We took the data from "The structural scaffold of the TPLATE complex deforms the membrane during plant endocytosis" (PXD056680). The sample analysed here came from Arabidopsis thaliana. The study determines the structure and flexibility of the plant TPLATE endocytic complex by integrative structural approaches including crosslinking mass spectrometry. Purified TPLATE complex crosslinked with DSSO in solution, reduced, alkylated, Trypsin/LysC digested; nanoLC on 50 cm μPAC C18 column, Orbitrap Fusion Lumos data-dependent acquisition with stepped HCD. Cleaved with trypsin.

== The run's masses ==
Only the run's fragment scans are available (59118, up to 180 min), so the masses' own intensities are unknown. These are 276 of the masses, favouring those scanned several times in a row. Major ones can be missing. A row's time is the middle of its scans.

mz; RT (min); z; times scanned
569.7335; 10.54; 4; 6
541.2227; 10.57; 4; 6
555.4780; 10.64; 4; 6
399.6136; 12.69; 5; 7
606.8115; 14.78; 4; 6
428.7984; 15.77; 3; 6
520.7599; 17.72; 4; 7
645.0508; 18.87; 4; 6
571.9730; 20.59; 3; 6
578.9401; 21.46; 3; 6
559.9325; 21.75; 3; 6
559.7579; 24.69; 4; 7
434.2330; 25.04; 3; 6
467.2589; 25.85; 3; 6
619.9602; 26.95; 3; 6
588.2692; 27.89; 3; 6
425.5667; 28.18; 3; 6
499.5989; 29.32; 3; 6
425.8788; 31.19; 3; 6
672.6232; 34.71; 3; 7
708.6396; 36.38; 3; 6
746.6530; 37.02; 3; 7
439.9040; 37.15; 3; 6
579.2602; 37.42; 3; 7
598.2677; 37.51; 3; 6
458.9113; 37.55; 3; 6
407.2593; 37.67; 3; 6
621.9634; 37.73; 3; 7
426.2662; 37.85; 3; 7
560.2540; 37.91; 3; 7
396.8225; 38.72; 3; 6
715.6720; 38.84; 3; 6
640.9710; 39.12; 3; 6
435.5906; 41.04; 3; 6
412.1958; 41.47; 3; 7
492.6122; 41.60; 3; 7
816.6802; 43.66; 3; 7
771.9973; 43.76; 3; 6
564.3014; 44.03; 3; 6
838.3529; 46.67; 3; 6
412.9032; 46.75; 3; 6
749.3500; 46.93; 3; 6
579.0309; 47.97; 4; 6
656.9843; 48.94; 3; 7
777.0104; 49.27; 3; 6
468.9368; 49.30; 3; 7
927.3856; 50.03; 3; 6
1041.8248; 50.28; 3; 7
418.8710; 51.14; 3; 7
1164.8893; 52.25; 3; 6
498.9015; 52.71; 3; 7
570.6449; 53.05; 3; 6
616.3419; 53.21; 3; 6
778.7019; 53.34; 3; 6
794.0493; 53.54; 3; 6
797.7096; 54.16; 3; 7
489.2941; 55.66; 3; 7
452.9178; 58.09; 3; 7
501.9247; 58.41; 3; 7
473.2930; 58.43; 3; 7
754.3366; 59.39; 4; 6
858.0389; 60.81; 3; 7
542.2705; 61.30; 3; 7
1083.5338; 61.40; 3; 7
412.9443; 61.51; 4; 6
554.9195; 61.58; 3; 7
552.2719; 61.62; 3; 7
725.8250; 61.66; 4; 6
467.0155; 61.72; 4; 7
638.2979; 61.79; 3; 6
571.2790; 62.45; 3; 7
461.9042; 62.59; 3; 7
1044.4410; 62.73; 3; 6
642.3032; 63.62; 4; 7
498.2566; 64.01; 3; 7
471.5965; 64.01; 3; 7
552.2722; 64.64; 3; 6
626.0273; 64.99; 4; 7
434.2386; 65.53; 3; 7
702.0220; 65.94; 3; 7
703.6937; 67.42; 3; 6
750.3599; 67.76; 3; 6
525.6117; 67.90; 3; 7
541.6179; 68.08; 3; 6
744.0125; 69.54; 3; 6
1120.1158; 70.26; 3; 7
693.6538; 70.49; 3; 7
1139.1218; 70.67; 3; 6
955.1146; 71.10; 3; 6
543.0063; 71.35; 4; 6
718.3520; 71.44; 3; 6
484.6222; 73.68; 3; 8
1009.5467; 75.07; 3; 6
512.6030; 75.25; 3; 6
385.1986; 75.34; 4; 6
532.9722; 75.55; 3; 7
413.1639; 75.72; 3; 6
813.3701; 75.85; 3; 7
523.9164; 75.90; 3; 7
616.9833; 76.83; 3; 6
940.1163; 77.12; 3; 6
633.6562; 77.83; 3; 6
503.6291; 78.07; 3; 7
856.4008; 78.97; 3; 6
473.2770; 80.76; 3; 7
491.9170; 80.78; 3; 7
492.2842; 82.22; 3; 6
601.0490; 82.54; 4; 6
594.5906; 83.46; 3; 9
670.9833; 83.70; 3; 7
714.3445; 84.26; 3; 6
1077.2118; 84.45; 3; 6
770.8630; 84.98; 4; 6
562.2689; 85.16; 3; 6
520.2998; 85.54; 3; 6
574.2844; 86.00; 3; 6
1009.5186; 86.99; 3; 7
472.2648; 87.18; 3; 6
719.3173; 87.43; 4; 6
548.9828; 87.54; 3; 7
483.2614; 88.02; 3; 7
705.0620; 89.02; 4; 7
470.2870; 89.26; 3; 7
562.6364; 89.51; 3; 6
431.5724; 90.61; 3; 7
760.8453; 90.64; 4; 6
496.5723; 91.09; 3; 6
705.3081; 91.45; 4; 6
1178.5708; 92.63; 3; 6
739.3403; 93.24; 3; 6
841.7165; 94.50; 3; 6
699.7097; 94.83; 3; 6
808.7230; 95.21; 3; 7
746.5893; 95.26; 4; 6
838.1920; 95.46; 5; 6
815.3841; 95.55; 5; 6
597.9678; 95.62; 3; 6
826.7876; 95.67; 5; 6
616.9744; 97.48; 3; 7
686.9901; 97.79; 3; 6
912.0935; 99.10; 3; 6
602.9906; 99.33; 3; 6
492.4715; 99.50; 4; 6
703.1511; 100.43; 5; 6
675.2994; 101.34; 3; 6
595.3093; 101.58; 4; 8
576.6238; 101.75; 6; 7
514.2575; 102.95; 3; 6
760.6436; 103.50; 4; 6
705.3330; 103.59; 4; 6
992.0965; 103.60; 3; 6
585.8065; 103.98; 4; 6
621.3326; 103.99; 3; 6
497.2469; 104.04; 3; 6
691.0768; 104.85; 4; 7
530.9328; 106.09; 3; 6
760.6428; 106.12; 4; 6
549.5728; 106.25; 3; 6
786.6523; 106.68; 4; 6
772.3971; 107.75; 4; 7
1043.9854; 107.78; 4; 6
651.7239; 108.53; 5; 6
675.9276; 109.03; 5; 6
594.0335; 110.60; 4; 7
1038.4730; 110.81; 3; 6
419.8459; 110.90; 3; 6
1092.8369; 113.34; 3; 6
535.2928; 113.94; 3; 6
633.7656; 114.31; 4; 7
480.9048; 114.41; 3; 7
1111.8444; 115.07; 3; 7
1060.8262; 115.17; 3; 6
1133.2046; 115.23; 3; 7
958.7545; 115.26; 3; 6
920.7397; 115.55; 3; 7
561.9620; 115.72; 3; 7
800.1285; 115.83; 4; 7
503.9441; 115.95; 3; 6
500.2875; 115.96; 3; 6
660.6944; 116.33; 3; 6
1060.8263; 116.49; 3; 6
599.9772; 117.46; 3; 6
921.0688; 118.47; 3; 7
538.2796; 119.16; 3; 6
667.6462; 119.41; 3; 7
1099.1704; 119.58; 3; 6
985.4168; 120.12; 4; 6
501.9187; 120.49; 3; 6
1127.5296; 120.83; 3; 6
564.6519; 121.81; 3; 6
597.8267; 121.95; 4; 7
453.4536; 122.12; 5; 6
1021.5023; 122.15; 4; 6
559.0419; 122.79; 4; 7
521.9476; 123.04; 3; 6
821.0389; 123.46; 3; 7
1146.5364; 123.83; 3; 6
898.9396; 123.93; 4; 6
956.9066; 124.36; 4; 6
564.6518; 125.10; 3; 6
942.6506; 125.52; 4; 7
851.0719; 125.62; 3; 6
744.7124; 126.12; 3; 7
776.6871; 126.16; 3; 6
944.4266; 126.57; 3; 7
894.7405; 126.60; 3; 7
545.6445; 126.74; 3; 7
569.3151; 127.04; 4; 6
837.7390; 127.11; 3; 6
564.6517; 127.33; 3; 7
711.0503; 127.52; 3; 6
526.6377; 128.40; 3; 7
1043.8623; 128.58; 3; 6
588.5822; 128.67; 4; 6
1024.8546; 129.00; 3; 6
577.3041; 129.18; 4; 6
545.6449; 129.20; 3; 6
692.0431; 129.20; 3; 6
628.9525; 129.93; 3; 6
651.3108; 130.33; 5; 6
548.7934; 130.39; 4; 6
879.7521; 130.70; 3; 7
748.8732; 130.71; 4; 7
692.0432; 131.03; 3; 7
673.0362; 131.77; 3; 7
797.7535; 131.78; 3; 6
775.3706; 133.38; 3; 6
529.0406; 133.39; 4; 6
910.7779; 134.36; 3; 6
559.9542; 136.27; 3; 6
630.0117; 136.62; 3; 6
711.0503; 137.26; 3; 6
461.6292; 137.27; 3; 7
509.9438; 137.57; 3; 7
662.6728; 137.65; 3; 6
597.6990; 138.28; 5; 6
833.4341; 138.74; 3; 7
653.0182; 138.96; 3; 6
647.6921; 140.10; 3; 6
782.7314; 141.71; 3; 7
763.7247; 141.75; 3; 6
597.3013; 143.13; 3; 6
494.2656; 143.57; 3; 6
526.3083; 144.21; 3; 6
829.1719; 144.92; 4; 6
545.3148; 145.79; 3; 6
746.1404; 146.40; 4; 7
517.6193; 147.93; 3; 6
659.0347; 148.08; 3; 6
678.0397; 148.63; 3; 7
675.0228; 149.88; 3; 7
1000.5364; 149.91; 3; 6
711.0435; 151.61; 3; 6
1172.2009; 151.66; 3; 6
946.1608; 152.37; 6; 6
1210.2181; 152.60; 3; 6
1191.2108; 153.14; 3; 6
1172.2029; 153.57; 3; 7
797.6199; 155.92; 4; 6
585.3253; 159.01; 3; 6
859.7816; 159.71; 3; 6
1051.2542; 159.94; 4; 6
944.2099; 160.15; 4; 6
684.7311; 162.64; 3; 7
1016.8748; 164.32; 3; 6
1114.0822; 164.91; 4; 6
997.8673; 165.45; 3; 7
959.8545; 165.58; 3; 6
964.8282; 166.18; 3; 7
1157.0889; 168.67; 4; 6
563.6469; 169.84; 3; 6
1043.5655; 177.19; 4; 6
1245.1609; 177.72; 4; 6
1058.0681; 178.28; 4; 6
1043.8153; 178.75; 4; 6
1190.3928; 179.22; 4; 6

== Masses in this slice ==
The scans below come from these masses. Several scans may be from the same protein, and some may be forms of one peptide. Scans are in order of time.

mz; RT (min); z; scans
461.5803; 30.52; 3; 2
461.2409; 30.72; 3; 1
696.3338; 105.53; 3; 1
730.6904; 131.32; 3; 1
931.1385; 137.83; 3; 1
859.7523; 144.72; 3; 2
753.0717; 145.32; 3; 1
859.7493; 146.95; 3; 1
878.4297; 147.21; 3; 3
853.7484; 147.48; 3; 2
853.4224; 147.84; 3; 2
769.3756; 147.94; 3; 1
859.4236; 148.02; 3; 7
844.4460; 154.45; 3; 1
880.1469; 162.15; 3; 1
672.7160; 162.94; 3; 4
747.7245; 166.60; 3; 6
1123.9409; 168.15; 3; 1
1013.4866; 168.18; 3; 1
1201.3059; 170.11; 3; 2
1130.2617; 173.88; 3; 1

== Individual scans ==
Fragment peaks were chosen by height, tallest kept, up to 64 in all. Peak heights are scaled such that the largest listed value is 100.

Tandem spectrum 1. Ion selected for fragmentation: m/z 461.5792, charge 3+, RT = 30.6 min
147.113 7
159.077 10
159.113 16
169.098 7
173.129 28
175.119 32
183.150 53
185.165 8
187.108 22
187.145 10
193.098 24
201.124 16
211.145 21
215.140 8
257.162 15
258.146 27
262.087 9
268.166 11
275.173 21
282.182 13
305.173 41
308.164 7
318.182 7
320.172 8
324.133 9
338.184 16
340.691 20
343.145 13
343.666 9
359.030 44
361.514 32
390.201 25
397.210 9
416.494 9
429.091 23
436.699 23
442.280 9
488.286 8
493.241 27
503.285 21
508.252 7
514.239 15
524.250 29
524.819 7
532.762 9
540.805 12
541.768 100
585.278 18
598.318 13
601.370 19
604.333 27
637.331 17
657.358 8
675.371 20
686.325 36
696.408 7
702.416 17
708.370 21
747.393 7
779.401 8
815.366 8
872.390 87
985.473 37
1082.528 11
Call: VSLPLGETASHDR with an M+1 precursor (90%)
Source protein: Midasin (MDN1, A0A1P8AUY4)
Assignments:
  159.11 a2
  169.10 b2-H2O
  175.12 y1
  187.11 b2
  268.17 internal PLG
  282.18 b3-H2O
  343.67 y6++
  361.51 y10+++
  397.21 internal PLGE
  436.70 y8++
  493.24 y9++
  514.24 y4
  532.76 y10-H2O++
  541.77 y10++
  585.28 y5
  686.33 y6
  815.37 y7
  872.39 y8
  985.47 y9
  1082.53 y10

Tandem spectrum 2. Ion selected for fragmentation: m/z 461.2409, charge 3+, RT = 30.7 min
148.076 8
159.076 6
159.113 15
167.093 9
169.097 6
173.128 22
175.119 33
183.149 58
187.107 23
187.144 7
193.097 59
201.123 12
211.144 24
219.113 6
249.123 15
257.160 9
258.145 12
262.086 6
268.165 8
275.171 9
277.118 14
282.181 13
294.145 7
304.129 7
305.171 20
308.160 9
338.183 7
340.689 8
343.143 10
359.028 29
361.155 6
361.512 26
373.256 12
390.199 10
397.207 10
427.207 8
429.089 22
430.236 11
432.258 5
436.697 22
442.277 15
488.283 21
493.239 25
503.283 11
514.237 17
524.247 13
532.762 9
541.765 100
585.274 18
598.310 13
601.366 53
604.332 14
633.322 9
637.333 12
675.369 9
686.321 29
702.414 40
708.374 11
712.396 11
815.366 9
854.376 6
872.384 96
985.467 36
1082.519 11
Call: VSLPLGETASHDR (99%)
Source protein: Midasin (MDN1, A0A1P8AUY4)
Assignments:
  159.08 internal AS
  159.11 a2
  169.10 b2-H2O
  173.13 internal SL-CO
  175.12 y1
  183.15 internal LP-CO
  187.11 b2
  201.12 internal SL
  211.14 internal LP
  268.17 internal PLG
  282.18 b3-H2O
  361.51 y10+++
  397.21 internal PLGE
  427.21 y3
  436.70 y8++
  493.24 y9++
  514.24 y4
  532.76 y10-H2O++
  541.77 y10++
  585.27 y5
  598.31 y11++
  686.32 y6
  815.37 y7
  854.38 y8-H2O
  872.38 y8
  985.47 y9
  1082.52 y10

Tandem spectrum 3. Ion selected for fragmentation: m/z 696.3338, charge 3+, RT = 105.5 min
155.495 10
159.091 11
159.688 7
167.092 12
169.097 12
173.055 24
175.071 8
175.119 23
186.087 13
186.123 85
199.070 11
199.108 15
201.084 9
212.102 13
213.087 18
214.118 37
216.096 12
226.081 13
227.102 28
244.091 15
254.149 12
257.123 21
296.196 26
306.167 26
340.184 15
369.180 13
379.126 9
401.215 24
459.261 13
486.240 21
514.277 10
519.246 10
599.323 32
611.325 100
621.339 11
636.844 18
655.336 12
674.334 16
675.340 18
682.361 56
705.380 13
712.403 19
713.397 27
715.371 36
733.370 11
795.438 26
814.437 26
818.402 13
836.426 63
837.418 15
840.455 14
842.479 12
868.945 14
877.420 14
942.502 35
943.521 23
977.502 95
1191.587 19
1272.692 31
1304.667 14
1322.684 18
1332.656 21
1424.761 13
Call: GDENPEIGGFEFLAPTTHR (99%)
Source protein: Midasin (MDN1, A0A1P8AUY4)
Assignments:
  173.06 b2
  175.12 y1
  306.17 y5++
  340.18 internal PEI
  514.28 y4
  611.33 y5
  682.36 y6
  795.44 y7
  836.43 y15++
  942.50 y8
  1332.66 y12

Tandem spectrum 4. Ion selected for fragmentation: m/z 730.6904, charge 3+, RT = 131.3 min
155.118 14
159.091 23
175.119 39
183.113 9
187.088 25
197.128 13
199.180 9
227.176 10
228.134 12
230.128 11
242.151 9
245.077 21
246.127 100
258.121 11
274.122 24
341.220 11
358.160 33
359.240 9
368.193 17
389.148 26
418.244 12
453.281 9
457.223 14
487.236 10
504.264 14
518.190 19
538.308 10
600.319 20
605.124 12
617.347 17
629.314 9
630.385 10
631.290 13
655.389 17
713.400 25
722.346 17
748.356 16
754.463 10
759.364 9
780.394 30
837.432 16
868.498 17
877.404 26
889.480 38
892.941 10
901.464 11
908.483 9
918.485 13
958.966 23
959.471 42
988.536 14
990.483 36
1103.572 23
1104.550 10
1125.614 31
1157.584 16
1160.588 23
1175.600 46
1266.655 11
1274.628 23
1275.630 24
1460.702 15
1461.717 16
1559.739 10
Call: C[Carbamidomethyl]LDEIVWNGLLENTDKDR (99%)
Source protein: Coatomer subunit zeta (AT9943_LOCUS1327, A0A7G2DVM6)
Assignments:
  159.09 W immonium
  175.12 y1
  199.18 internal LL-CO
  227.18 internal LL
  245.08 internal DE
  246.13 a2
  274.12 b2
  358.16 internal LDE
  389.15 b3
  418.24 y3
  487.24 y8-NH3++
  518.19 b4
  629.31 y11-NH3++
  722.35 y12-NH3++
  748.36 y6
  780.39 y13++
  877.40 y7
  892.94 y15-NH3++
  901.46 y15++
  958.97 y16++
  959.47 y16++ isotope
  990.48 y8
  1103.57 y9
  1160.59 y10
  1274.63 y11
  1275.63 y11 isotope
  1460.70 y12
  1461.72 y12 isotope

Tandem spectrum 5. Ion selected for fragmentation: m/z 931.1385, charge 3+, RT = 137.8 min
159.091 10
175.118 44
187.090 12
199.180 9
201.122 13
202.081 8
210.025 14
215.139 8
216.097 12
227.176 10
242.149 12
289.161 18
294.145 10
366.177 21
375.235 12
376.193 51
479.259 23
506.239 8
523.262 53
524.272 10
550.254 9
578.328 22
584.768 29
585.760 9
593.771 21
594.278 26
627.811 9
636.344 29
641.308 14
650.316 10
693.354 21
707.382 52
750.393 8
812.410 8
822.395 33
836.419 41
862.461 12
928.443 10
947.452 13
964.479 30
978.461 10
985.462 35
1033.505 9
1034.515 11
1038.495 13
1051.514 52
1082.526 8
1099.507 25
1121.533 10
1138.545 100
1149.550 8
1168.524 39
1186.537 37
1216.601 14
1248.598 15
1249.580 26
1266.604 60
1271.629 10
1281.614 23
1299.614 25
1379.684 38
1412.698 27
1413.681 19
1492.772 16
Call: VEHLVDEYNSLLLQSSQEALFSNR (99%)
Source protein: Midasin (MDN1, A0A1P8AUY4)
Assignments:
  175.12 y1
  199.18 internal LL-CO
  201.12 a2
  202.08 internal NS
  216.10 internal QS
  227.18 internal LL
  242.15 internal LQ
  289.16 y2
  366.18 b3
  376.19 y3
  479.26 b4
  506.24 y4-NH3
  523.26 y4
  550.25 b9++
  578.33 b5
  584.77 b10-H2O++
  593.77 b10++
  636.34 y5
  641.31 b11-H2O++
  650.32 b11++
  693.35 b6
  707.38 y6
  822.40 b7
  836.42 y7
  947.45 y8-NH3
  964.48 y8
  985.46 b8
  1033.51 y9-H2O
  1034.52 y9-H2O isotope
  1051.51 y9
  1099.51 b9
  1138.55 y10
  1168.52 b10-H2O
  1186.54 b10
  1248.60 y11-H2O
  1249.58 y11-NH3
  1266.60 y11
  1271.63 a11
  1281.61 b11-H2O
  1299.61 b11
  1379.68 y12
  1412.70 b12
  1492.77 y13

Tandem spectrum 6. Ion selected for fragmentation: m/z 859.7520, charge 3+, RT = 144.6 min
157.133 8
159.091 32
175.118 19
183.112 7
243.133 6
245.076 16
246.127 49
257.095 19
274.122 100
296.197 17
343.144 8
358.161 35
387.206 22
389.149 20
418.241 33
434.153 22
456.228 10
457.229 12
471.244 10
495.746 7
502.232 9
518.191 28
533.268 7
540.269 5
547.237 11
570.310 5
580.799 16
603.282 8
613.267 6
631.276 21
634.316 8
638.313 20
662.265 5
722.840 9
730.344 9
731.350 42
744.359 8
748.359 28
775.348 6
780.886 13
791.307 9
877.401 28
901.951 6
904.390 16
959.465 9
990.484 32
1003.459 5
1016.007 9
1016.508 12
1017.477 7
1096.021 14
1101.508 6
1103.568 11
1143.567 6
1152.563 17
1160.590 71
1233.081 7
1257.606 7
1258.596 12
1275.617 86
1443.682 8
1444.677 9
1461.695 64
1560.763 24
Compared with scan 4, this peptide measures about 387.18 Da heavier. Shared peaks include scan 4's y1, y3, y6, y7, y8, y9 and y10. Moved by the same mass, divided by the ion's charge: scan 4's y16++ to 1152.56 (y19++ here).
Call: IC[Carbamidomethyl]LC[Carbamidomethyl]LDEIVWN[Deamidated]GLLENTDKDR (99%)
Source protein: Coatomer subunit zeta (AT9943_LOCUS1327, A0A7G2DVM6)
Assignments:
  159.09 W immonium
  175.12 y1
  243.13 internal EI
  245.08 internal DE
  246.13 a2
  274.12 b2
  358.16 internal LDE
  387.21 b3
  389.15 internal C[Carbamidomethyl]LD
  418.24 y3
  434.15 internal C[Carbamidomethyl]LC[Carbamidomethyl]
  457.23 internal DEIV
  471.24 internal LDEI
  495.75 y8++
  502.23 internal LC[Carbamidomethyl]LD
  518.19 internal C[Carbamidomethyl]LDE
  533.27 y4
  547.24 b4
  580.80 y10++
  634.32 y5
  638.31 y11++
  722.84 y12-NH3++
  730.34 y6-H2O
  731.35 y12++
  748.36 y6
  775.35 b6
  780.89 y13++
  877.40 y7
  901.95 y15++
  904.39 b7
  959.47 y16++
  990.48 y8
  1016.01 y17++
  1016.51 y17++ isotope
  1017.48 b8
  1096.02 y18++
  1103.57 y9
  1143.57 y10-NH3
  1152.56 y19++
  1160.59 y10
  1257.61 y11-H2O
  1258.60 y11-NH3
  1275.62 y11
  1443.68 y12-H2O
  1444.68 y12-NH3
  1461.70 y12
  1560.76 y13

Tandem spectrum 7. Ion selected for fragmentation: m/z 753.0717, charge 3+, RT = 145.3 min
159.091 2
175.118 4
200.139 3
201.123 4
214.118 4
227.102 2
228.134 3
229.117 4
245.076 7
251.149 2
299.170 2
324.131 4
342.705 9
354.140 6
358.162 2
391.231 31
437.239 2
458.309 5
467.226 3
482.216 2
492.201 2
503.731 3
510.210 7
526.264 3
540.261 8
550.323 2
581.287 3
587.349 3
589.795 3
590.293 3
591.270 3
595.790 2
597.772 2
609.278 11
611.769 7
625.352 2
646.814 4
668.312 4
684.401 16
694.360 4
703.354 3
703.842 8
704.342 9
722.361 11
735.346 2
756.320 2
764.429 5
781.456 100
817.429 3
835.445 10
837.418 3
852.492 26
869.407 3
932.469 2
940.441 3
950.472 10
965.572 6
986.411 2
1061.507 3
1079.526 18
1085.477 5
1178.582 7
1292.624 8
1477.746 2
Call: EGHWVLLDEVNLAPPEILGR (99%)
Source protein: Midasin (MDN1, A0A1P8AUY4)
Assignments:
  159.09 W immonium
  175.12 y1
  200.14 internal NL-CO
  201.12 internal LD-CO
  214.12 internal VN
  227.10 internal PE
  228.13 internal NL
  229.12 internal LD
  245.08 internal DE
  299.17 internal NLA
  324.13 b3
  342.71 y6++
  358.16 internal LDE
  391.23 y7++
  437.24 internal PPEI
  458.31 y4
  482.22 a4
  492.20 b4-H2O
  510.21 b4
  540.26 b9++
  550.32 internal PPEIL
  587.35 y5
  589.80 b10++
  590.29 b10++ isotope
  591.27 b5-H2O
  609.28 b5
  646.81 b11++
  684.40 y6
  703.35 b12++
  722.36 b6
  764.43 y7-NH3
  781.46 y7
  817.43 b7-H2O
  835.45 b7
  852.49 y8
  932.47 b8-H2O
  950.47 b8
  965.57 y9
  1061.51 b9-H2O
  1178.58 b10
  1292.62 b11

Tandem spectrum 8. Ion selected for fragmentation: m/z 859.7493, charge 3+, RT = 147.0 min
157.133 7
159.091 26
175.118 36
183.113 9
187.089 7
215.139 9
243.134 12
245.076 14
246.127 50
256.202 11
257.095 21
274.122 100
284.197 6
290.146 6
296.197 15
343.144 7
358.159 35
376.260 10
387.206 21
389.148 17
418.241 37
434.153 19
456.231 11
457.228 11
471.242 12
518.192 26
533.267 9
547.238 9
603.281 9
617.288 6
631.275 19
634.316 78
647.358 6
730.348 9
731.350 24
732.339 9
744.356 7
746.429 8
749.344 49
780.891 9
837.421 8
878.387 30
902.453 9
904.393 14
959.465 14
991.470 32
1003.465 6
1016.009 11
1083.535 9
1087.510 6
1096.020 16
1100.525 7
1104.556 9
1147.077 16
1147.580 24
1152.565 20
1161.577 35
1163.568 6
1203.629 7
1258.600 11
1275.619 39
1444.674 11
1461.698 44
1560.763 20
The same precursor as scan 6, but 2 min later. A modification may sit on another residue here, which would move the fragments between the two sites. Shared peaks include that scan's y12, y12++, y13, y13++, y16++, y17++, y18++ and y19++.
Call: IC[Carbamidomethyl]LC[Carbamidomethyl]LDEIVWNGLLEN[Deamidated]TDKDR (99%)
Source protein: Coatomer subunit zeta (AT9943_LOCUS1327, A0A7G2DVM6)
Assignments:
  159.09 W immonium
  175.12 y1
  215.14 internal EI-CO
  243.13 internal EI
  245.08 internal DE
  246.13 a2
  274.12 b2
  284.20 internal GLL
  290.15 y2
  358.16 internal LDE
  387.21 b3
  389.15 internal C[Carbamidomethyl]LD
  418.24 y3
  434.15 internal C[Carbamidomethyl]LC[Carbamidomethyl]
  457.23 internal DEIV
  471.24 internal LDEI
  518.19 internal C[Carbamidomethyl]LDE
  533.27 y4
  547.24 b4
  617.29 y5-NH3
  634.32 y5
  731.35 y12++
  749.34 y6
  780.89 y13++
  837.42 y14++
  878.39 y7
  904.39 b7
  959.47 y16++
  991.47 y8
  1016.01 y17++
  1096.02 y18++
  1104.56 y9
  1152.57 y19++
  1161.58 y10
  1258.60 y11-NH3
  1275.62 y11
  1444.67 y12-NH3
  1461.70 y12
  1560.76 y13

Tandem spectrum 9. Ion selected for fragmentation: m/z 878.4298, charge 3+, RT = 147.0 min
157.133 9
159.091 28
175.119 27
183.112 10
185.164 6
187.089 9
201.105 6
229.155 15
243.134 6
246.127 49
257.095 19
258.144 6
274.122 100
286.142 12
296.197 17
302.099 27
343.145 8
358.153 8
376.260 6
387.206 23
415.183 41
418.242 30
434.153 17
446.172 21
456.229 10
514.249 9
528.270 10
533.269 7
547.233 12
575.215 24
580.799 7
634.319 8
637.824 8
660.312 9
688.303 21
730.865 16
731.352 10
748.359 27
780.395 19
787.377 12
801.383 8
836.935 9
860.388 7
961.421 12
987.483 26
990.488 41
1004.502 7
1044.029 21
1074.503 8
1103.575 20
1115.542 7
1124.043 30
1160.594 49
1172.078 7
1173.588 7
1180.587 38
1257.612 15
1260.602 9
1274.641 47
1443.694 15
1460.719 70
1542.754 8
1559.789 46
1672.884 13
Call: IC[Carbamidomethyl]LC[Carbamidomethyl]LDE[Carbamidomethyl]IVWNGLLENTDKDR (50%); IC[Carbamidomethyl]LC[Carbamidomethyl]LD[Carbamidomethyl]EIVWNGLLENTDKDR (25%)
Source protein: Coatomer subunit zeta (AT9943_LOCUS1327, A0A7G2DVM6), if the peptide is right
Assignments, assuming the first:
  159.09 W immonium
  175.12 y1
  243.13 internal LE
  246.13 a2
  274.12 b2
  302.10 internal DE[Carbamidomethyl]
  358.15 internal WNG
  387.21 b3
  415.18 internal LDE[Carbamidomethyl]
  418.24 y3
  434.15 internal C[Carbamidomethyl]LC[Carbamidomethyl]
  514.25 internal DE[Carbamidomethyl]IV
  528.27 internal LDE[Carbamidomethyl]I
  533.27 y4
  547.23 b4
  575.22 internal C[Carbamidomethyl]LDE[Carbamidomethyl]
  580.80 y10++
  634.32 y5
  637.82 y11++
  660.31 b5
  730.87 y12++
  748.36 y6
  780.40 y13++
  836.94 y14++
  860.39 y7-NH3
  961.42 b7
  987.48 y16++
  990.49 y8
  1044.03 y17++
  1074.50 b8
  1103.58 y9
  1115.54 y18-NH3++
  1124.04 y18++
  1160.59 y10
  1172.08 y19-NH3++
  1173.59 b9
  1180.59 y19++
  1257.61 y11-NH3
  1260.60 y20++
  1274.64 y11
  1443.69 y12-NH3
  1460.72 y12
  1542.75 y13-NH3
  1559.79 y13
  1672.88 y14

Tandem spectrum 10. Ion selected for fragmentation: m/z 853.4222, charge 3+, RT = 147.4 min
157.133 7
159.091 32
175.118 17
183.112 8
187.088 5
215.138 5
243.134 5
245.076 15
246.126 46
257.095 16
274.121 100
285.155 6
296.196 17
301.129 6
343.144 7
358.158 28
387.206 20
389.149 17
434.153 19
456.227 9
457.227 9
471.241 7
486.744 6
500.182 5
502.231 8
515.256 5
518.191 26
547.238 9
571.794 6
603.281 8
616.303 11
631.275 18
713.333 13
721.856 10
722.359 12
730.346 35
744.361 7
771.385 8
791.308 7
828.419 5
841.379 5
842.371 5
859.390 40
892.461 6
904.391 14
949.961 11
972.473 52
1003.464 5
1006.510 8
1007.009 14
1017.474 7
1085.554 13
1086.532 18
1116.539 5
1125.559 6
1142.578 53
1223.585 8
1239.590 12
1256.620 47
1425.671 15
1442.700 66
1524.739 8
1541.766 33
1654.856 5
Call: IC[Carbamidomethyl]LC[Carbamidomethyl]LDEIVWNGLLENTD[Dehydrated]KDR (45%); IC[Carbamidomethyl]LC[Carbamidomethyl]LDEIVWNGLLENTDKD[Dehydrated]R (45%)
Source protein: Coatomer subunit zeta (AT9943_LOCUS1327, A0A7G2DVM6)
Assignments, assuming the first:
  159.09 W immonium
  175.12 y1
  215.14 internal EI-CO
  243.13 internal EI
  245.08 internal DE
  246.13 a2
  274.12 b2
  285.16 internal NGL
  301.13 internal WN
  358.16 internal LDE
  387.21 b3
  389.15 internal C[Carbamidomethyl]LD
  434.15 internal C[Carbamidomethyl]LC[Carbamidomethyl]
  457.23 internal DEIV
  471.24 internal LDEI
  486.74 y8++
  502.23 internal LC[Carbamidomethyl]LD
  515.26 y4
  518.19 internal C[Carbamidomethyl]LDE
  547.24 b4
  571.79 y10++
  616.30 y5
  721.86 y12++
  722.36 y12++ isotope
  730.35 y6
  771.39 y13++
  841.38 y7-H2O
  842.37 y7-NH3
  859.39 y7
  892.46 y15++
  904.39 b7
  949.96 y16++
  972.47 y8
  1006.51 y17++
  1007.01 y17++ isotope
  1017.47 b8
  1085.55 y9
  1086.53 y18++
  1116.54 b9
  1125.56 y10-NH3
  1142.58 y10
  1239.59 y11-NH3
  1256.62 y11
  1425.67 y12-NH3
  1442.70 y12
  1524.74 y13-NH3
  1541.77 y13
  1654.86 y14

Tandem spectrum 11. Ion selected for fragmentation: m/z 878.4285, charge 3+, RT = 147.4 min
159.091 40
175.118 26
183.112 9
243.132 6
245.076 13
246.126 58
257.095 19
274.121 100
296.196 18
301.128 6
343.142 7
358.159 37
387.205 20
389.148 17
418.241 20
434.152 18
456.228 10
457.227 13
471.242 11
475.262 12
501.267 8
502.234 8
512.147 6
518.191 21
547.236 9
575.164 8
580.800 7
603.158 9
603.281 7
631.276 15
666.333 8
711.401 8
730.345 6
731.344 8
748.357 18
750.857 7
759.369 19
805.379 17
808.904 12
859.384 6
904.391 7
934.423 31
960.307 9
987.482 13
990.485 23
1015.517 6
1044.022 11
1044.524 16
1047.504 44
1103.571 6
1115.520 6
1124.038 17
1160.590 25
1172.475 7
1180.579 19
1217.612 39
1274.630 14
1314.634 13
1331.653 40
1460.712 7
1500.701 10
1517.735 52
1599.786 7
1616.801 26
Compared with scan 6, the neutral mass is about 56.03 Da heavier. Recurring here: that scan's b2, b3, b4, b7, y1, y3 and y6. Moved by the same mass, divided by the ion's charge: scan 6's y11 to 1331.65, y11++ to 666.33, y12 to 1517.74, y12++ to 759.37, y13 to 1616.80.
Call: IC[Carbamidomethyl]LC[Carbamidomethyl]LDEIVWNGLLE[Carbamidomethyl]NTDKDR (60%); IC[Carbamidomethyl]LC[Carbamidomethyl]LDEIVWNGLLENTD[Carbamidomethyl]KDR (5%)
Source protein: Coatomer subunit zeta (AT9943_LOCUS1327, A0A7G2DVM6), if the peptide is right
Assignments, assuming the first:
  159.09 W immonium
  175.12 y1
  243.13 internal EI
  245.08 internal DE
  246.13 a2
  274.12 b2
  301.13 internal WN
  358.16 internal LDE
  387.21 b3
  389.15 internal C[Carbamidomethyl]LD
  418.24 y3
  434.15 internal C[Carbamidomethyl]LC[Carbamidomethyl]
  457.23 internal DEIV
  471.24 internal LDEI
  502.23 internal LC[Carbamidomethyl]LD
  518.19 internal C[Carbamidomethyl]LDE
  547.24 b4
  580.80 y9++
  666.33 y11++
  730.35 y6-H2O
  748.36 y6
  750.86 y12-NH3++
  759.37 y12++
  808.90 y13++
  904.39 b7
  934.42 y7
  987.48 y16++
  1044.02 y17++
  1044.52 y17++ isotope
  1047.50 y8
  1115.52 y18-NH3++
  1124.04 y18++
  1160.59 y9
  1180.58 y19++
  1217.61 y10
  1314.63 y11-NH3
  1331.65 y11
  1500.70 y12-NH3
  1517.74 y12
  1599.79 y13-NH3
  1616.80 y13

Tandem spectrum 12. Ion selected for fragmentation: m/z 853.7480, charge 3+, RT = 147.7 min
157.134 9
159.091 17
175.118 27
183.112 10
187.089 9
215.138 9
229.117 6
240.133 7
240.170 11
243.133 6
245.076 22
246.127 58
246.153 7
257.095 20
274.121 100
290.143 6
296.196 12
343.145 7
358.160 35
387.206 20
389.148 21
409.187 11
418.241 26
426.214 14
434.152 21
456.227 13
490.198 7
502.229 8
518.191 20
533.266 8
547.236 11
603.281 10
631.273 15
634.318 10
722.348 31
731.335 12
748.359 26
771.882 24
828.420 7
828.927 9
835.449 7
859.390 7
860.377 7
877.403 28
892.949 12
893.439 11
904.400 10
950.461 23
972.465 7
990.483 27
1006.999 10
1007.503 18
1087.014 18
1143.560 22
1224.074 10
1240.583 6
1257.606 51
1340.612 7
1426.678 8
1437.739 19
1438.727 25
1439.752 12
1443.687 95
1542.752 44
Relative to scan 8, the neutral mass is about 18.00 Da lighter. Shared peaks include that scan's b3, b4, b7, y1, y2, y3, y4 and y5. Moved by the same mass, divided by the ion's charge: scan 8's y11 to 1257.61, y12 to 1443.69, y12++ to 722.35, y13 to 1542.75, y13++ to 771.88.
Call: IC[Carbamidomethyl]LC[Carbamidomethyl]LDEIVWN[Ammonia-loss]GLLENTDKDR (60%)
Source protein: Coatomer subunit zeta (AT9943_LOCUS1327, A0A7G2DVM6), if the peptide is right
Assignments:
  159.09 W immonium
  175.12 y1
  215.14 internal EI-CO
  229.12 internal LD
  243.13 internal EI
  245.08 internal DE
  246.13 a2
  274.12 b2
  290.14 y2
  358.16 internal LDE
  387.21 b3
  389.15 internal C[Carbamidomethyl]LD
  418.24 y3
  434.15 internal C[Carbamidomethyl]LC[Carbamidomethyl]
  502.23 internal LC[Carbamidomethyl]LD
  518.19 internal C[Carbamidomethyl]LDE
  533.27 y4
  547.24 b4
  634.32 y5
  722.35 y12++
  731.34 y6-NH3
  748.36 y6
  771.88 y13++
  828.42 y14++
  828.93 y14++ isotope
  859.39 y7-H2O
  860.38 y7-NH3
  877.40 y7
  892.95 y15++
  904.40 b7
  950.46 y16++
  972.47 y8-H2O
  990.48 y8
  1007.00 y17++
  1007.50 y17++ isotope
  1087.01 y18++
  1143.56 y19++
  1240.58 y11-NH3
  1257.61 y11
  1443.69 y12
  1542.75 y13

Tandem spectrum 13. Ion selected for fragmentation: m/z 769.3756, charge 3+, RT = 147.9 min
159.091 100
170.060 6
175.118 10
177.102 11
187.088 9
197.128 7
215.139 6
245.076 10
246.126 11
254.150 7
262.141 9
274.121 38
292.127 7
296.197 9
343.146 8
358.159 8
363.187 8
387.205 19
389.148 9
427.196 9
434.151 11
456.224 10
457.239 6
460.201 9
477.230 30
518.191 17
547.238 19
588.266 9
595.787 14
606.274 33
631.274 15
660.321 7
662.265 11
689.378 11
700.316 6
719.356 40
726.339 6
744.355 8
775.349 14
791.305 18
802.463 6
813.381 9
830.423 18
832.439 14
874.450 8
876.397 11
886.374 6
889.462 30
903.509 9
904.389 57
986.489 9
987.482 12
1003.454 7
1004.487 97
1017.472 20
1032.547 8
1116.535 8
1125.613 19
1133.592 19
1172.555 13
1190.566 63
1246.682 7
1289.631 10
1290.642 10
Relative to scan 8, the neutral mass is about 271.12 Da lighter. Recurring here: scan 8's b2, b3, b4 and b7. Shifted by that mass, divided by the ion's charge: that scan's y4 to 262.14 (y2 here), y5 to 363.19 (y3 here), y11 to 1004.49 (y9 here), y12 to 1190.57 (y10 here), y12++ to 595.79 (y10++ here).
Call: IC[Carbamidomethyl]LC[Carbamidomethyl]LDEIVWN[Deamidated]GLLENTDK (99%)
Source protein: Coatomer subunit zeta (AT9943_LOCUS1327, A0A7G2DVM6)
Assignments:
  159.09 W immonium
  245.08 internal DE
  246.13 a2
  262.14 y2
  274.12 b2
  358.16 internal LDE
  363.19 y3
  387.21 b3
  389.15 internal C[Carbamidomethyl]LD
  434.15 internal C[Carbamidomethyl]LC[Carbamidomethyl]
  460.20 y4-NH3
  477.23 y4
  518.19 internal C[Carbamidomethyl]LDE
  547.24 b4
  588.27 y5-H2O
  595.79 y10++
  606.27 y5
  660.32 b5
  719.36 y6
  775.35 b6
  832.44 y7
  876.40 a7
  886.37 b7-H2O
  889.46 y8
  904.39 b7
  1004.49 y9
  1017.47 b8
  1116.54 b9
  1172.56 y10-H2O
  1190.57 y10
  1289.63 y11
  1290.64 y11 isotope

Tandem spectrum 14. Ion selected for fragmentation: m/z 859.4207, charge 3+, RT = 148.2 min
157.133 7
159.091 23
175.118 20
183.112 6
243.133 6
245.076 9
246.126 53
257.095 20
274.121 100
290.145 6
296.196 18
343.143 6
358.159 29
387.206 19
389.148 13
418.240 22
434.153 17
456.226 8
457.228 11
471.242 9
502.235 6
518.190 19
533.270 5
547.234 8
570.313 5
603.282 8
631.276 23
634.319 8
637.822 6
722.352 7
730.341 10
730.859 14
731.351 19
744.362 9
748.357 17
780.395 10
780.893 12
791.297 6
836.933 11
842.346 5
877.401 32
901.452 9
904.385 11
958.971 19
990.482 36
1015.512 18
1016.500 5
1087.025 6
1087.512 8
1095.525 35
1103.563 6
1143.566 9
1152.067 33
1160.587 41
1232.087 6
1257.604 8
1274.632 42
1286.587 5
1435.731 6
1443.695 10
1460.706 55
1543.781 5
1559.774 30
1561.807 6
Against scan 8, the neutral mass is about 0.99 Da lighter. Recurring here: that scan's b3, b4, b7, y1, y2, y3, y4 and y5. Moved by the same mass: that scan's y6 to 748.36, y7 to 877.40, y8 to 990.48, y9 to 1103.56, y10 to 1160.59.
Call: IC[Carbamidomethyl]LC[Carbamidomethyl]LDEIVWNGLLENTDKDR (99%)
Source protein: Coatomer subunit zeta (AT9943_LOCUS1327, A0A7G2DVM6)
Assignments:
  159.09 W immonium
  175.12 y1
  243.13 internal EI
  245.08 internal DE
  246.13 a2
  274.12 b2
  290.15 y2
  358.16 internal LDE
  387.21 b3
  389.15 internal C[Carbamidomethyl]LD
  418.24 y3
  434.15 internal C[Carbamidomethyl]LC[Carbamidomethyl]
  457.23 internal DEIV
  471.24 internal LDEI
  502.24 internal LC[Carbamidomethyl]LD
  518.19 internal C[Carbamidomethyl]LDE
  533.27 y4
  547.23 b4
  634.32 y5
  637.82 y11++
  722.35 y12-NH3++
  730.34 y6-H2O
  730.86 y12++
  748.36 y6
  780.40 y13++
  780.89 y13++ isotope
  836.93 y14++
  877.40 y7
  901.45 y15++
  904.39 b7
  958.97 y16++
  990.48 y8
  1015.51 y17++
  1087.03 y18-NH3++
  1095.53 y18++
  1103.56 y9
  1143.57 y10-NH3
  1152.07 y19++
  1160.59 y10
  1232.09 y20++
  1257.60 y11-NH3
  1274.63 y11
  1443.70 y12-NH3
  1460.71 y12
  1559.77 y13

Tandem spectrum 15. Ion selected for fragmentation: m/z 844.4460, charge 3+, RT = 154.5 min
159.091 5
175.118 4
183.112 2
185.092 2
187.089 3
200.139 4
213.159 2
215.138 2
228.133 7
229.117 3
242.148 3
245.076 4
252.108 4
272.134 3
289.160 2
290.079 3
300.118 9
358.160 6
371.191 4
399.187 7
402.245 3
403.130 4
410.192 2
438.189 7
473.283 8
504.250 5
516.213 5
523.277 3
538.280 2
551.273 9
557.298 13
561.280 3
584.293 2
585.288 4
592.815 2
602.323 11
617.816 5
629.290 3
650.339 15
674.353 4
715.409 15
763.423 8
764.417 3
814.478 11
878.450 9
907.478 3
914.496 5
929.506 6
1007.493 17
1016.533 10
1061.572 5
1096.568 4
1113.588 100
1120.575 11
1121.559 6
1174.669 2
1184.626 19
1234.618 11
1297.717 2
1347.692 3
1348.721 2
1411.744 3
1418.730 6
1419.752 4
Call: GGHWIVLDELNLAPSDVLEALNR (99%)
Source protein: Midasin (MDN1, A0A1P8AUY4)
Assignments:
  159.09 W immonium
  175.12 y1
  185.09 internal PS
  200.14 internal LN-CO
  213.16 internal IV
  228.13 internal LN
  229.12 internal LD
  245.08 internal DE
  252.11 b3
  272.13 y2-NH3
  289.16 y2
  300.12 internal PSD
  358.16 internal LDE
  399.19 internal PSDV
  402.25 y3
  410.19 a4
  438.19 b4
  473.28 y4
  504.25 b9++
  523.28 a5
  551.27 b5
  557.30 y10++
  592.82 y11++
  602.32 y5
  617.82 b11++
  650.34 b6
  674.35 b12++
  715.41 y6
  763.42 b7
  814.48 y7
  878.45 b8
  929.51 y8
  1007.49 b9
  1016.53 y9
  1096.57 y10-NH3
  1113.59 y10
  1120.58 b10
  1184.63 y11
  1234.62 b11
  1297.72 y12
  1347.69 b12
  1411.74 y13
  1418.73 b13

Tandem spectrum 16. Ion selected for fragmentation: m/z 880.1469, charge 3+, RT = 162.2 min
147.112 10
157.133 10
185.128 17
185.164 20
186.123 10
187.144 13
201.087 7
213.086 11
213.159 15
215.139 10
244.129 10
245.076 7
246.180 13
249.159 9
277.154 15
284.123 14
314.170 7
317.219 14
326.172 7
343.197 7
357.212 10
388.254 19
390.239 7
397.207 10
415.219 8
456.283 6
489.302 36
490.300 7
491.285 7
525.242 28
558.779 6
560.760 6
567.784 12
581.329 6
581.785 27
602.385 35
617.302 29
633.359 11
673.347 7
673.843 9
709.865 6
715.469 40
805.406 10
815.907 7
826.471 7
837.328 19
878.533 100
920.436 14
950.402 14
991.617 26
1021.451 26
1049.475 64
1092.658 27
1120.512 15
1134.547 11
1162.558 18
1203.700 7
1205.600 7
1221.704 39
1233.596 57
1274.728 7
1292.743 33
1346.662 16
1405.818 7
Call: LVGKDEYDELALAETIYIITAAVK (99%)
Source protein: Coatomer subunit zeta (AT9943_LOCUS1327, A0A7G2DVM6)
Assignments:
  147.11 y1
  157.13 internal LA-CO
  185.13 internal LA
  185.16 a2
  186.12 internal GK
  187.14 internal TI-CO
  201.09 internal AE
  213.16 b2
  215.14 internal TI
  244.13 internal KD
  245.08 internal DE
  246.18 y2
  249.16 internal IY-CO
  277.15 internal IY
  314.17 internal ELA
  317.22 y3
  343.20 internal TAAV
  357.21 internal ITAA
  388.25 y4
  390.24 internal IYI
  415.22 internal LAET
  489.30 y5
  491.29 internal TIYI
  525.24 b9++
  581.79 b10++
  602.39 y6
  617.30 b11++
  673.84 b12++
  715.47 y7
  805.41 b7
  878.53 y8
  920.44 b8
  991.62 y9
  1049.48 b9
  1092.66 y10
  1162.56 b10
  1203.70 y11-H2O
  1205.60 a11
  1221.70 y11
  1233.60 b11
  1274.73 y12-H2O
  1292.74 y12
  1405.82 y13

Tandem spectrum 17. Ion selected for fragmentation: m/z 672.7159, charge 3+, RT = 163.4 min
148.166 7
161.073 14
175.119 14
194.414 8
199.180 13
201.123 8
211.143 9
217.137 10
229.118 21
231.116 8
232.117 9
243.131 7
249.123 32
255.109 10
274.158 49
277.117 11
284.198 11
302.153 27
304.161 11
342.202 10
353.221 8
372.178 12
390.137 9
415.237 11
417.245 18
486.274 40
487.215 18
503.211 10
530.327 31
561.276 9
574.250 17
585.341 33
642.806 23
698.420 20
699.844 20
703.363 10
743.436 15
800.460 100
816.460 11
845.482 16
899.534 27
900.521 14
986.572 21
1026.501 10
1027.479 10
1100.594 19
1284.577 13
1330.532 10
Call: [Carbamidomethyl]-MILAVLFANSVGNVLIER (70%); M[Carbamidomethyl]ILAVLFANSVGNVLIER (5%)
Source protein: Coatomer subunit zeta (AT9943_LOCUS1327, A0A7G2DVM6), if the peptide is right
Assignments, assuming the first:
  161.07 a1
  175.12 y1
  243.13 internal IE
  274.16 a2
  284.20 internal LAV
  302.15 b2
  304.16 y2
  415.24 b3
  417.25 y3
  486.27 b4
  530.33 y4
  585.34 b5
  698.42 b6
  743.44 y6
  800.46 y7
  899.53 y8
  986.57 y9
  1100.59 y10

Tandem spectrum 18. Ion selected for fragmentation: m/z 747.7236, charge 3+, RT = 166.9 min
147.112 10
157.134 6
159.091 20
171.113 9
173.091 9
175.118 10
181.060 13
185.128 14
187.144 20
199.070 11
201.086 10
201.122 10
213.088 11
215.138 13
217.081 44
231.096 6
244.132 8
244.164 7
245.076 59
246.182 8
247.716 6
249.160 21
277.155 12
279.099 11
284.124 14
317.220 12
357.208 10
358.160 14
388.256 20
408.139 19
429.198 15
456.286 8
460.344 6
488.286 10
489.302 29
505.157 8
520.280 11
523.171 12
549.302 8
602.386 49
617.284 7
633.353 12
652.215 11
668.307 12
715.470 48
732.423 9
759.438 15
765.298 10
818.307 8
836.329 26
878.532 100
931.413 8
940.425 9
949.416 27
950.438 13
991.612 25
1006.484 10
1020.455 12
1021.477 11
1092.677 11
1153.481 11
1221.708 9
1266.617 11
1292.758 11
Against scan 16, this peptide measures about 397.27 Da lighter. The peaks in common include scan 16's y5, y6, y7, y8, y9, y10, y11 and y12. Moved by the same mass: scan 16's b7 to 408.14 (b3 here), b8 to 523.17 (b4 here), b9 to 652.22 (b5 here), b10 to 765.30 (b6 here), b11 to 836.33 (b7 here).
Call: DEYDELALAETIYIITAAVK (99%)
Source protein: Coatomer subunit zeta (AT9943_LOCUS1327, A0A7G2DVM6)
Assignments:
  147.11 y1
  157.13 internal LA-CO
  171.11 internal AV
  173.09 internal TA
  185.13 internal LA
  187.14 internal TI-CO
  201.09 internal AE
  213.09 internal ET-H2O
  215.14 internal TI
  217.08 a2
  231.10 internal ET
  245.08 b2
  246.18 y2
  249.16 internal IY-CO
  277.16 internal IY
  279.10 internal YD
  317.22 y3
  358.16 internal DEL
  388.26 y4
  408.14 b3
  429.20 internal DELA
  489.30 y5
  505.16 b4-H2O
  523.17 b4
  602.39 y6
  652.22 b5
  715.47 y7
  765.30 b6
  818.31 b7-H2O
  836.33 b7
  878.53 y8
  931.41 b8-H2O
  949.42 b8
  991.61 y9
  1020.46 b9
  1092.68 y10
  1221.71 y11
  1292.76 y12

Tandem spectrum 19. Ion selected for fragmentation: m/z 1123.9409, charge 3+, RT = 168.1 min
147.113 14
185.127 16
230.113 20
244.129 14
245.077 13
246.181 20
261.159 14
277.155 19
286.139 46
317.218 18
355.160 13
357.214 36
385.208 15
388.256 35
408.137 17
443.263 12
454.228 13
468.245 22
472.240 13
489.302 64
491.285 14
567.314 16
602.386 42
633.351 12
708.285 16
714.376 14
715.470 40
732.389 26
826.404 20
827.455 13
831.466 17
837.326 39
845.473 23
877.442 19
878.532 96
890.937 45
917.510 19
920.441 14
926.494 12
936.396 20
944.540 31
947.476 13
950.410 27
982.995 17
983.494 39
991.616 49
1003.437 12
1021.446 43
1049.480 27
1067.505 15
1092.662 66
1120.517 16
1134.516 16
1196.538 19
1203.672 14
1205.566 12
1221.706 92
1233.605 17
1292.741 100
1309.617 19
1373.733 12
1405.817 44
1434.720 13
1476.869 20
Against scan 16, this peptide measures about 731.38 Da heavier. The peaks in common include that scan's y6, y7, y8, y9, y10, y11, y12 and y13. Moved by the same mass, divided by the ion's charge: scan 16's b2 to 944.54 (b9 here), b9++ to 890.94 (b16++ here), b10++ to 947.48 (b17++ here), b11++ to 983.00 (b18++ here).
Call: LGDVSIFLVGKDEYDELALAETIYIITAAVK (99%)
Source protein: Coatomer subunit zeta (AT9943_LOCUS1327, A0A7G2DVM6)
Assignments:
  147.11 y1
  185.13 internal LA
  244.13 internal KD
  245.08 internal DE
  246.18 y2
  261.16 internal IF
  277.16 internal IY
  286.14 b3
  317.22 y3
  357.21 a4
  385.21 b4
  388.26 y4
  408.14 internal DEY
  454.23 b5-H2O
  472.24 b5
  489.30 y5
  491.29 internal TIYI
  567.31 b6-H2O
  602.39 y6
  714.38 b7-H2O
  715.47 y7
  732.39 b7
  826.40 b15++
  827.46 b8-H2O
  845.47 b8
  878.53 y8
  890.94 b16++
  917.51 y17++
  944.54 b9
  947.48 b17++
  983.00 b18++
  983.49 b18++ isotope
  991.62 y9
  1092.66 y10
  1221.71 y11
  1292.74 y12
  1373.73 b13
  1405.82 y13
  1476.87 y14

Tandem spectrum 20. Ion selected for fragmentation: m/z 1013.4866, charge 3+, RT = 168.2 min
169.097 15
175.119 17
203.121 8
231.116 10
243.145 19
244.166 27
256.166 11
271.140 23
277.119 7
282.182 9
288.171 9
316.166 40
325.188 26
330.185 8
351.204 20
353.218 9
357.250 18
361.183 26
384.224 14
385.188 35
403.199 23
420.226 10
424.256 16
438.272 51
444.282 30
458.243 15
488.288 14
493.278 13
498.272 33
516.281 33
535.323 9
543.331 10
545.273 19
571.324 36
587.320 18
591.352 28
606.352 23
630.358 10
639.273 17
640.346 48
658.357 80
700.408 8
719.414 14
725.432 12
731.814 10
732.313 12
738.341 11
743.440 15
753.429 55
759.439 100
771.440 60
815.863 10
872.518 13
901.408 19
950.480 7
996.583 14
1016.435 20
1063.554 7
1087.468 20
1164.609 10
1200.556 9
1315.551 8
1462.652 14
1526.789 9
Call: MVVYLLLDDAEQSVFDLADYVYDGER (90%)
Source protein: Midasin (MDN1, A0A1P8AUY4)
Assignments:
  175.12 y1
  203.12 a2
  231.12 b2
  330.19 b3
  361.18 y3
  639.27 y5
  719.41 b6
  738.34 y6
  815.86 y14-H2O++
  901.41 y7
  1016.44 y8
  1087.47 y9
  1200.56 y10
  1462.65 y12

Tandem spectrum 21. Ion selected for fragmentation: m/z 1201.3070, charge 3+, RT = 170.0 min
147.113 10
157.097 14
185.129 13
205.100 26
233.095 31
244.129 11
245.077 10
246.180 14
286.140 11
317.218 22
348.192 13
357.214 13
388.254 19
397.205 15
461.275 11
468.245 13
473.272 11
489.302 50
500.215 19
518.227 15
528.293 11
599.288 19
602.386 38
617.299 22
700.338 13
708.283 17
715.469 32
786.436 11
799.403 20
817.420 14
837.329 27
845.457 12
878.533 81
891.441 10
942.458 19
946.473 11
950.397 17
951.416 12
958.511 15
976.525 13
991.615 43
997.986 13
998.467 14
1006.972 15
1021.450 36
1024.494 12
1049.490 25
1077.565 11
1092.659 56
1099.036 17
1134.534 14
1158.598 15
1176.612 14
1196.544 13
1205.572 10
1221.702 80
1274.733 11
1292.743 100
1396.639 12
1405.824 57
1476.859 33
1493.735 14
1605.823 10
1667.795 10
Against scan 19, the neutral mass is about 232.10 Da heavier. Shared peaks include that scan's y7, y8, y9, y10, y11, y12, y13 and y14. Shifted by that mass, divided by the ion's charge: scan 19's b3 to 518.23 (b5 here), b4 to 617.30 (b6 here), b8 to 1077.57 (b10 here), b13 to 1605.82 (b15 here), b15++ to 942.46 (b17++ here).
Call: TMLGDVSIFLVGKDEYDELALAETIYIITAAVK (99%)
Source protein: Coatomer subunit zeta (AT9943_LOCUS1327, A0A7G2DVM6)
Assignments:
  147.11 y1
  157.10 internal VG
  185.13 internal LA
  205.10 a2
  233.10 b2
  244.13 internal KD
  245.08 internal DE
  246.18 y2
  286.14 internal LGD
  317.22 y3
  348.19 internal SIF
  357.21 internal ITAA
  388.25 y4
  461.28 internal SIFL
  489.30 y5
  500.22 b5-H2O
  518.23 b5
  599.29 b6-H2O
  602.39 y6
  617.30 b6
  715.47 y7
  799.40 b8-H2O
  878.53 y8
  942.46 b17++
  946.47 b9-H2O
  991.62 y9
  998.47 b18-NH3++
  1006.97 b18++
  1077.57 b10
  1092.66 y10
  1099.04 b20++
  1221.70 y11
  1274.73 y12-H2O
  1292.74 y12
  1405.82 y13
  1476.86 y14
  1605.82 b15

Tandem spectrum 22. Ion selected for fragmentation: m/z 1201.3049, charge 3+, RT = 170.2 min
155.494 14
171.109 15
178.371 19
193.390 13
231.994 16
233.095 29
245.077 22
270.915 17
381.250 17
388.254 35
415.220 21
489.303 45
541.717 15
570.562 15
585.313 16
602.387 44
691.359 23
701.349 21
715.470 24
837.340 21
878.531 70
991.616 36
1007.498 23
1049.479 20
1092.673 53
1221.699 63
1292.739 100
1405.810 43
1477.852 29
Same precursor as scan 21 and at about the same time. Recurring here: scan 21's y6, y7, y8, y9, y10, y11, y12 and y13.
Call: TMLGDVSIFLVGKDEYDELALAETIYIITAAVK (90%)
Source protein: Coatomer subunit zeta (AT9943_LOCUS1327, A0A7G2DVM6)
Assignments:
  233.10 b2
  245.08 internal DE
  388.25 y4
  415.22 internal DVSI
  489.30 y5
  602.39 y6
  715.47 y7
  878.53 y8
  991.62 y9
  1092.67 y10
  1221.70 y11
  1292.74 y12
  1405.81 y13

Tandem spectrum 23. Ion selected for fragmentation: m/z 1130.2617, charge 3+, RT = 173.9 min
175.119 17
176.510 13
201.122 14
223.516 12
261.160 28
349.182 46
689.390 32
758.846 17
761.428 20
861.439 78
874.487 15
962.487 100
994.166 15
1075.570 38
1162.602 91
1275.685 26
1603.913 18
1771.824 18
Call: IFLATSQLATTLLDEFSDFLSITGDQIVSSR (90%)
Source protein: Protein ILITYHIA (ILA, F4I893)
Assignments:
  175.12 y1
  201.12 internal LS
  261.16 b2
  349.18 y3
  689.39 y6
  861.44 y8
  962.49 y9
  1075.57 y10
  1162.60 y11
  1275.69 y12

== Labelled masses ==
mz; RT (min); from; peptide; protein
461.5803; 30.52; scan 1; VSLPLGETASHDR with an M+1 precursor; MDN1
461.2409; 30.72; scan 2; VSLPLGETASHDR; MDN1
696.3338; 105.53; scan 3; GDENPEIGGFEFLAPTTHR; MDN1
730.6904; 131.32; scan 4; C[Carbamidomethyl]LDEIVWNGLLENTDKDR; Coatomer subunit zeta (A0A7G2DVM6)
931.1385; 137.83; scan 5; VEHLVDEYNSLLLQSSQEALFSNR; MDN1
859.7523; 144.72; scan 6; IC[Carbamidomethyl]LC[Carbamidomethyl]LDEIVWN[Deamidated]GLLENTDKDR; Coatomer subunit zeta (A0A7G2DVM6)
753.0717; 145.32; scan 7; EGHWVLLDEVNLAPPEILGR; MDN1
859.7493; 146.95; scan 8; IC[Carbamidomethyl]LC[Carbamidomethyl]LDEIVWNGLLEN[Deamidated]TDKDR; Coatomer subunit zeta (A0A7G2DVM6)
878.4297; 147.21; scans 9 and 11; IC[Carbamidomethyl]LC[Carbamidomethyl]LDEIVWNGLLE[Carbamidomethyl]NTDKDR (uncertain); Coatomer subunit zeta (A0A7G2DVM6), if the peptide is right
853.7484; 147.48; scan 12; IC[Carbamidomethyl]LC[Carbamidomethyl]LDEIVWN[Ammonia-loss]GLLENTDKDR (uncertain); Coatomer subunit zeta (A0A7G2DVM6), if the peptide is right
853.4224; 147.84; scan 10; IC[Carbamidomethyl]LC[Carbamidomethyl]LDEIVWNGLLENTD[Dehydrated]KDR (site uncertain); Coatomer subunit zeta (A0A7G2DVM6)
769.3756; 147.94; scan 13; IC[Carbamidomethyl]LC[Carbamidomethyl]LDEIVWN[Deamidated]GLLENTDK; Coatomer subunit zeta (A0A7G2DVM6)
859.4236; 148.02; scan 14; IC[Carbamidomethyl]LC[Carbamidomethyl]LDEIVWNGLLENTDKDR; Coatomer subunit zeta (A0A7G2DVM6)
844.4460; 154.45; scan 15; GGHWIVLDELNLAPSDVLEALNR; MDN1
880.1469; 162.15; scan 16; LVGKDEYDELALAETIYIITAAVK; Coatomer subunit zeta (A0A7G2DVM6)
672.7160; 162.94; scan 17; [Carbamidomethyl]-MILAVLFANSVGNVLIER (uncertain); Coatomer subunit zeta (A0A7G2DVM6), if the peptide is right
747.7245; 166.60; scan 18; DEYDELALAETIYIITAAVK; Coatomer subunit zeta (A0A7G2DVM6)
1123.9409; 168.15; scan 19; LGDVSIFLVGKDEYDELALAETIYIITAAVK; Coatomer subunit zeta (A0A7G2DVM6)
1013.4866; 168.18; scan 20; MVVYLLLDDAEQSVFDLADYVYDGER; MDN1
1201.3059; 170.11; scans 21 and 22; TMLGDVSIFLVGKDEYDELALAETIYIITAAVK; Coatomer subunit zeta (A0A7G2DVM6)
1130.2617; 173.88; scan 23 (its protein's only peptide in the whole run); IFLATSQLATTLLDEFSDFLSITGDQIVSSR; ILA (rests on one peptide)

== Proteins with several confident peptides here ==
- Scans 1, 2, 3, 5, 7, 15 and 20: 6 peptides of Midasin (MDN1, A0A1P8AUY4). These scans cover residues 632-644, 838-857, 1139-1161, 1749-1767, 2150-2173 and 5329-5354 of its 5400 residues.
- Scans 4, 6, 8, 10, 13, 14, 16, 18, 19, 21 and 22: 7 peptides of Coatomer subunit zeta (AT9943_LOCUS1327, A0A7G2DVM6). These scans cover residues 102-134 and 153-173 of its 186 residues. Scans 9, 11, 12 and 17 may belong here too.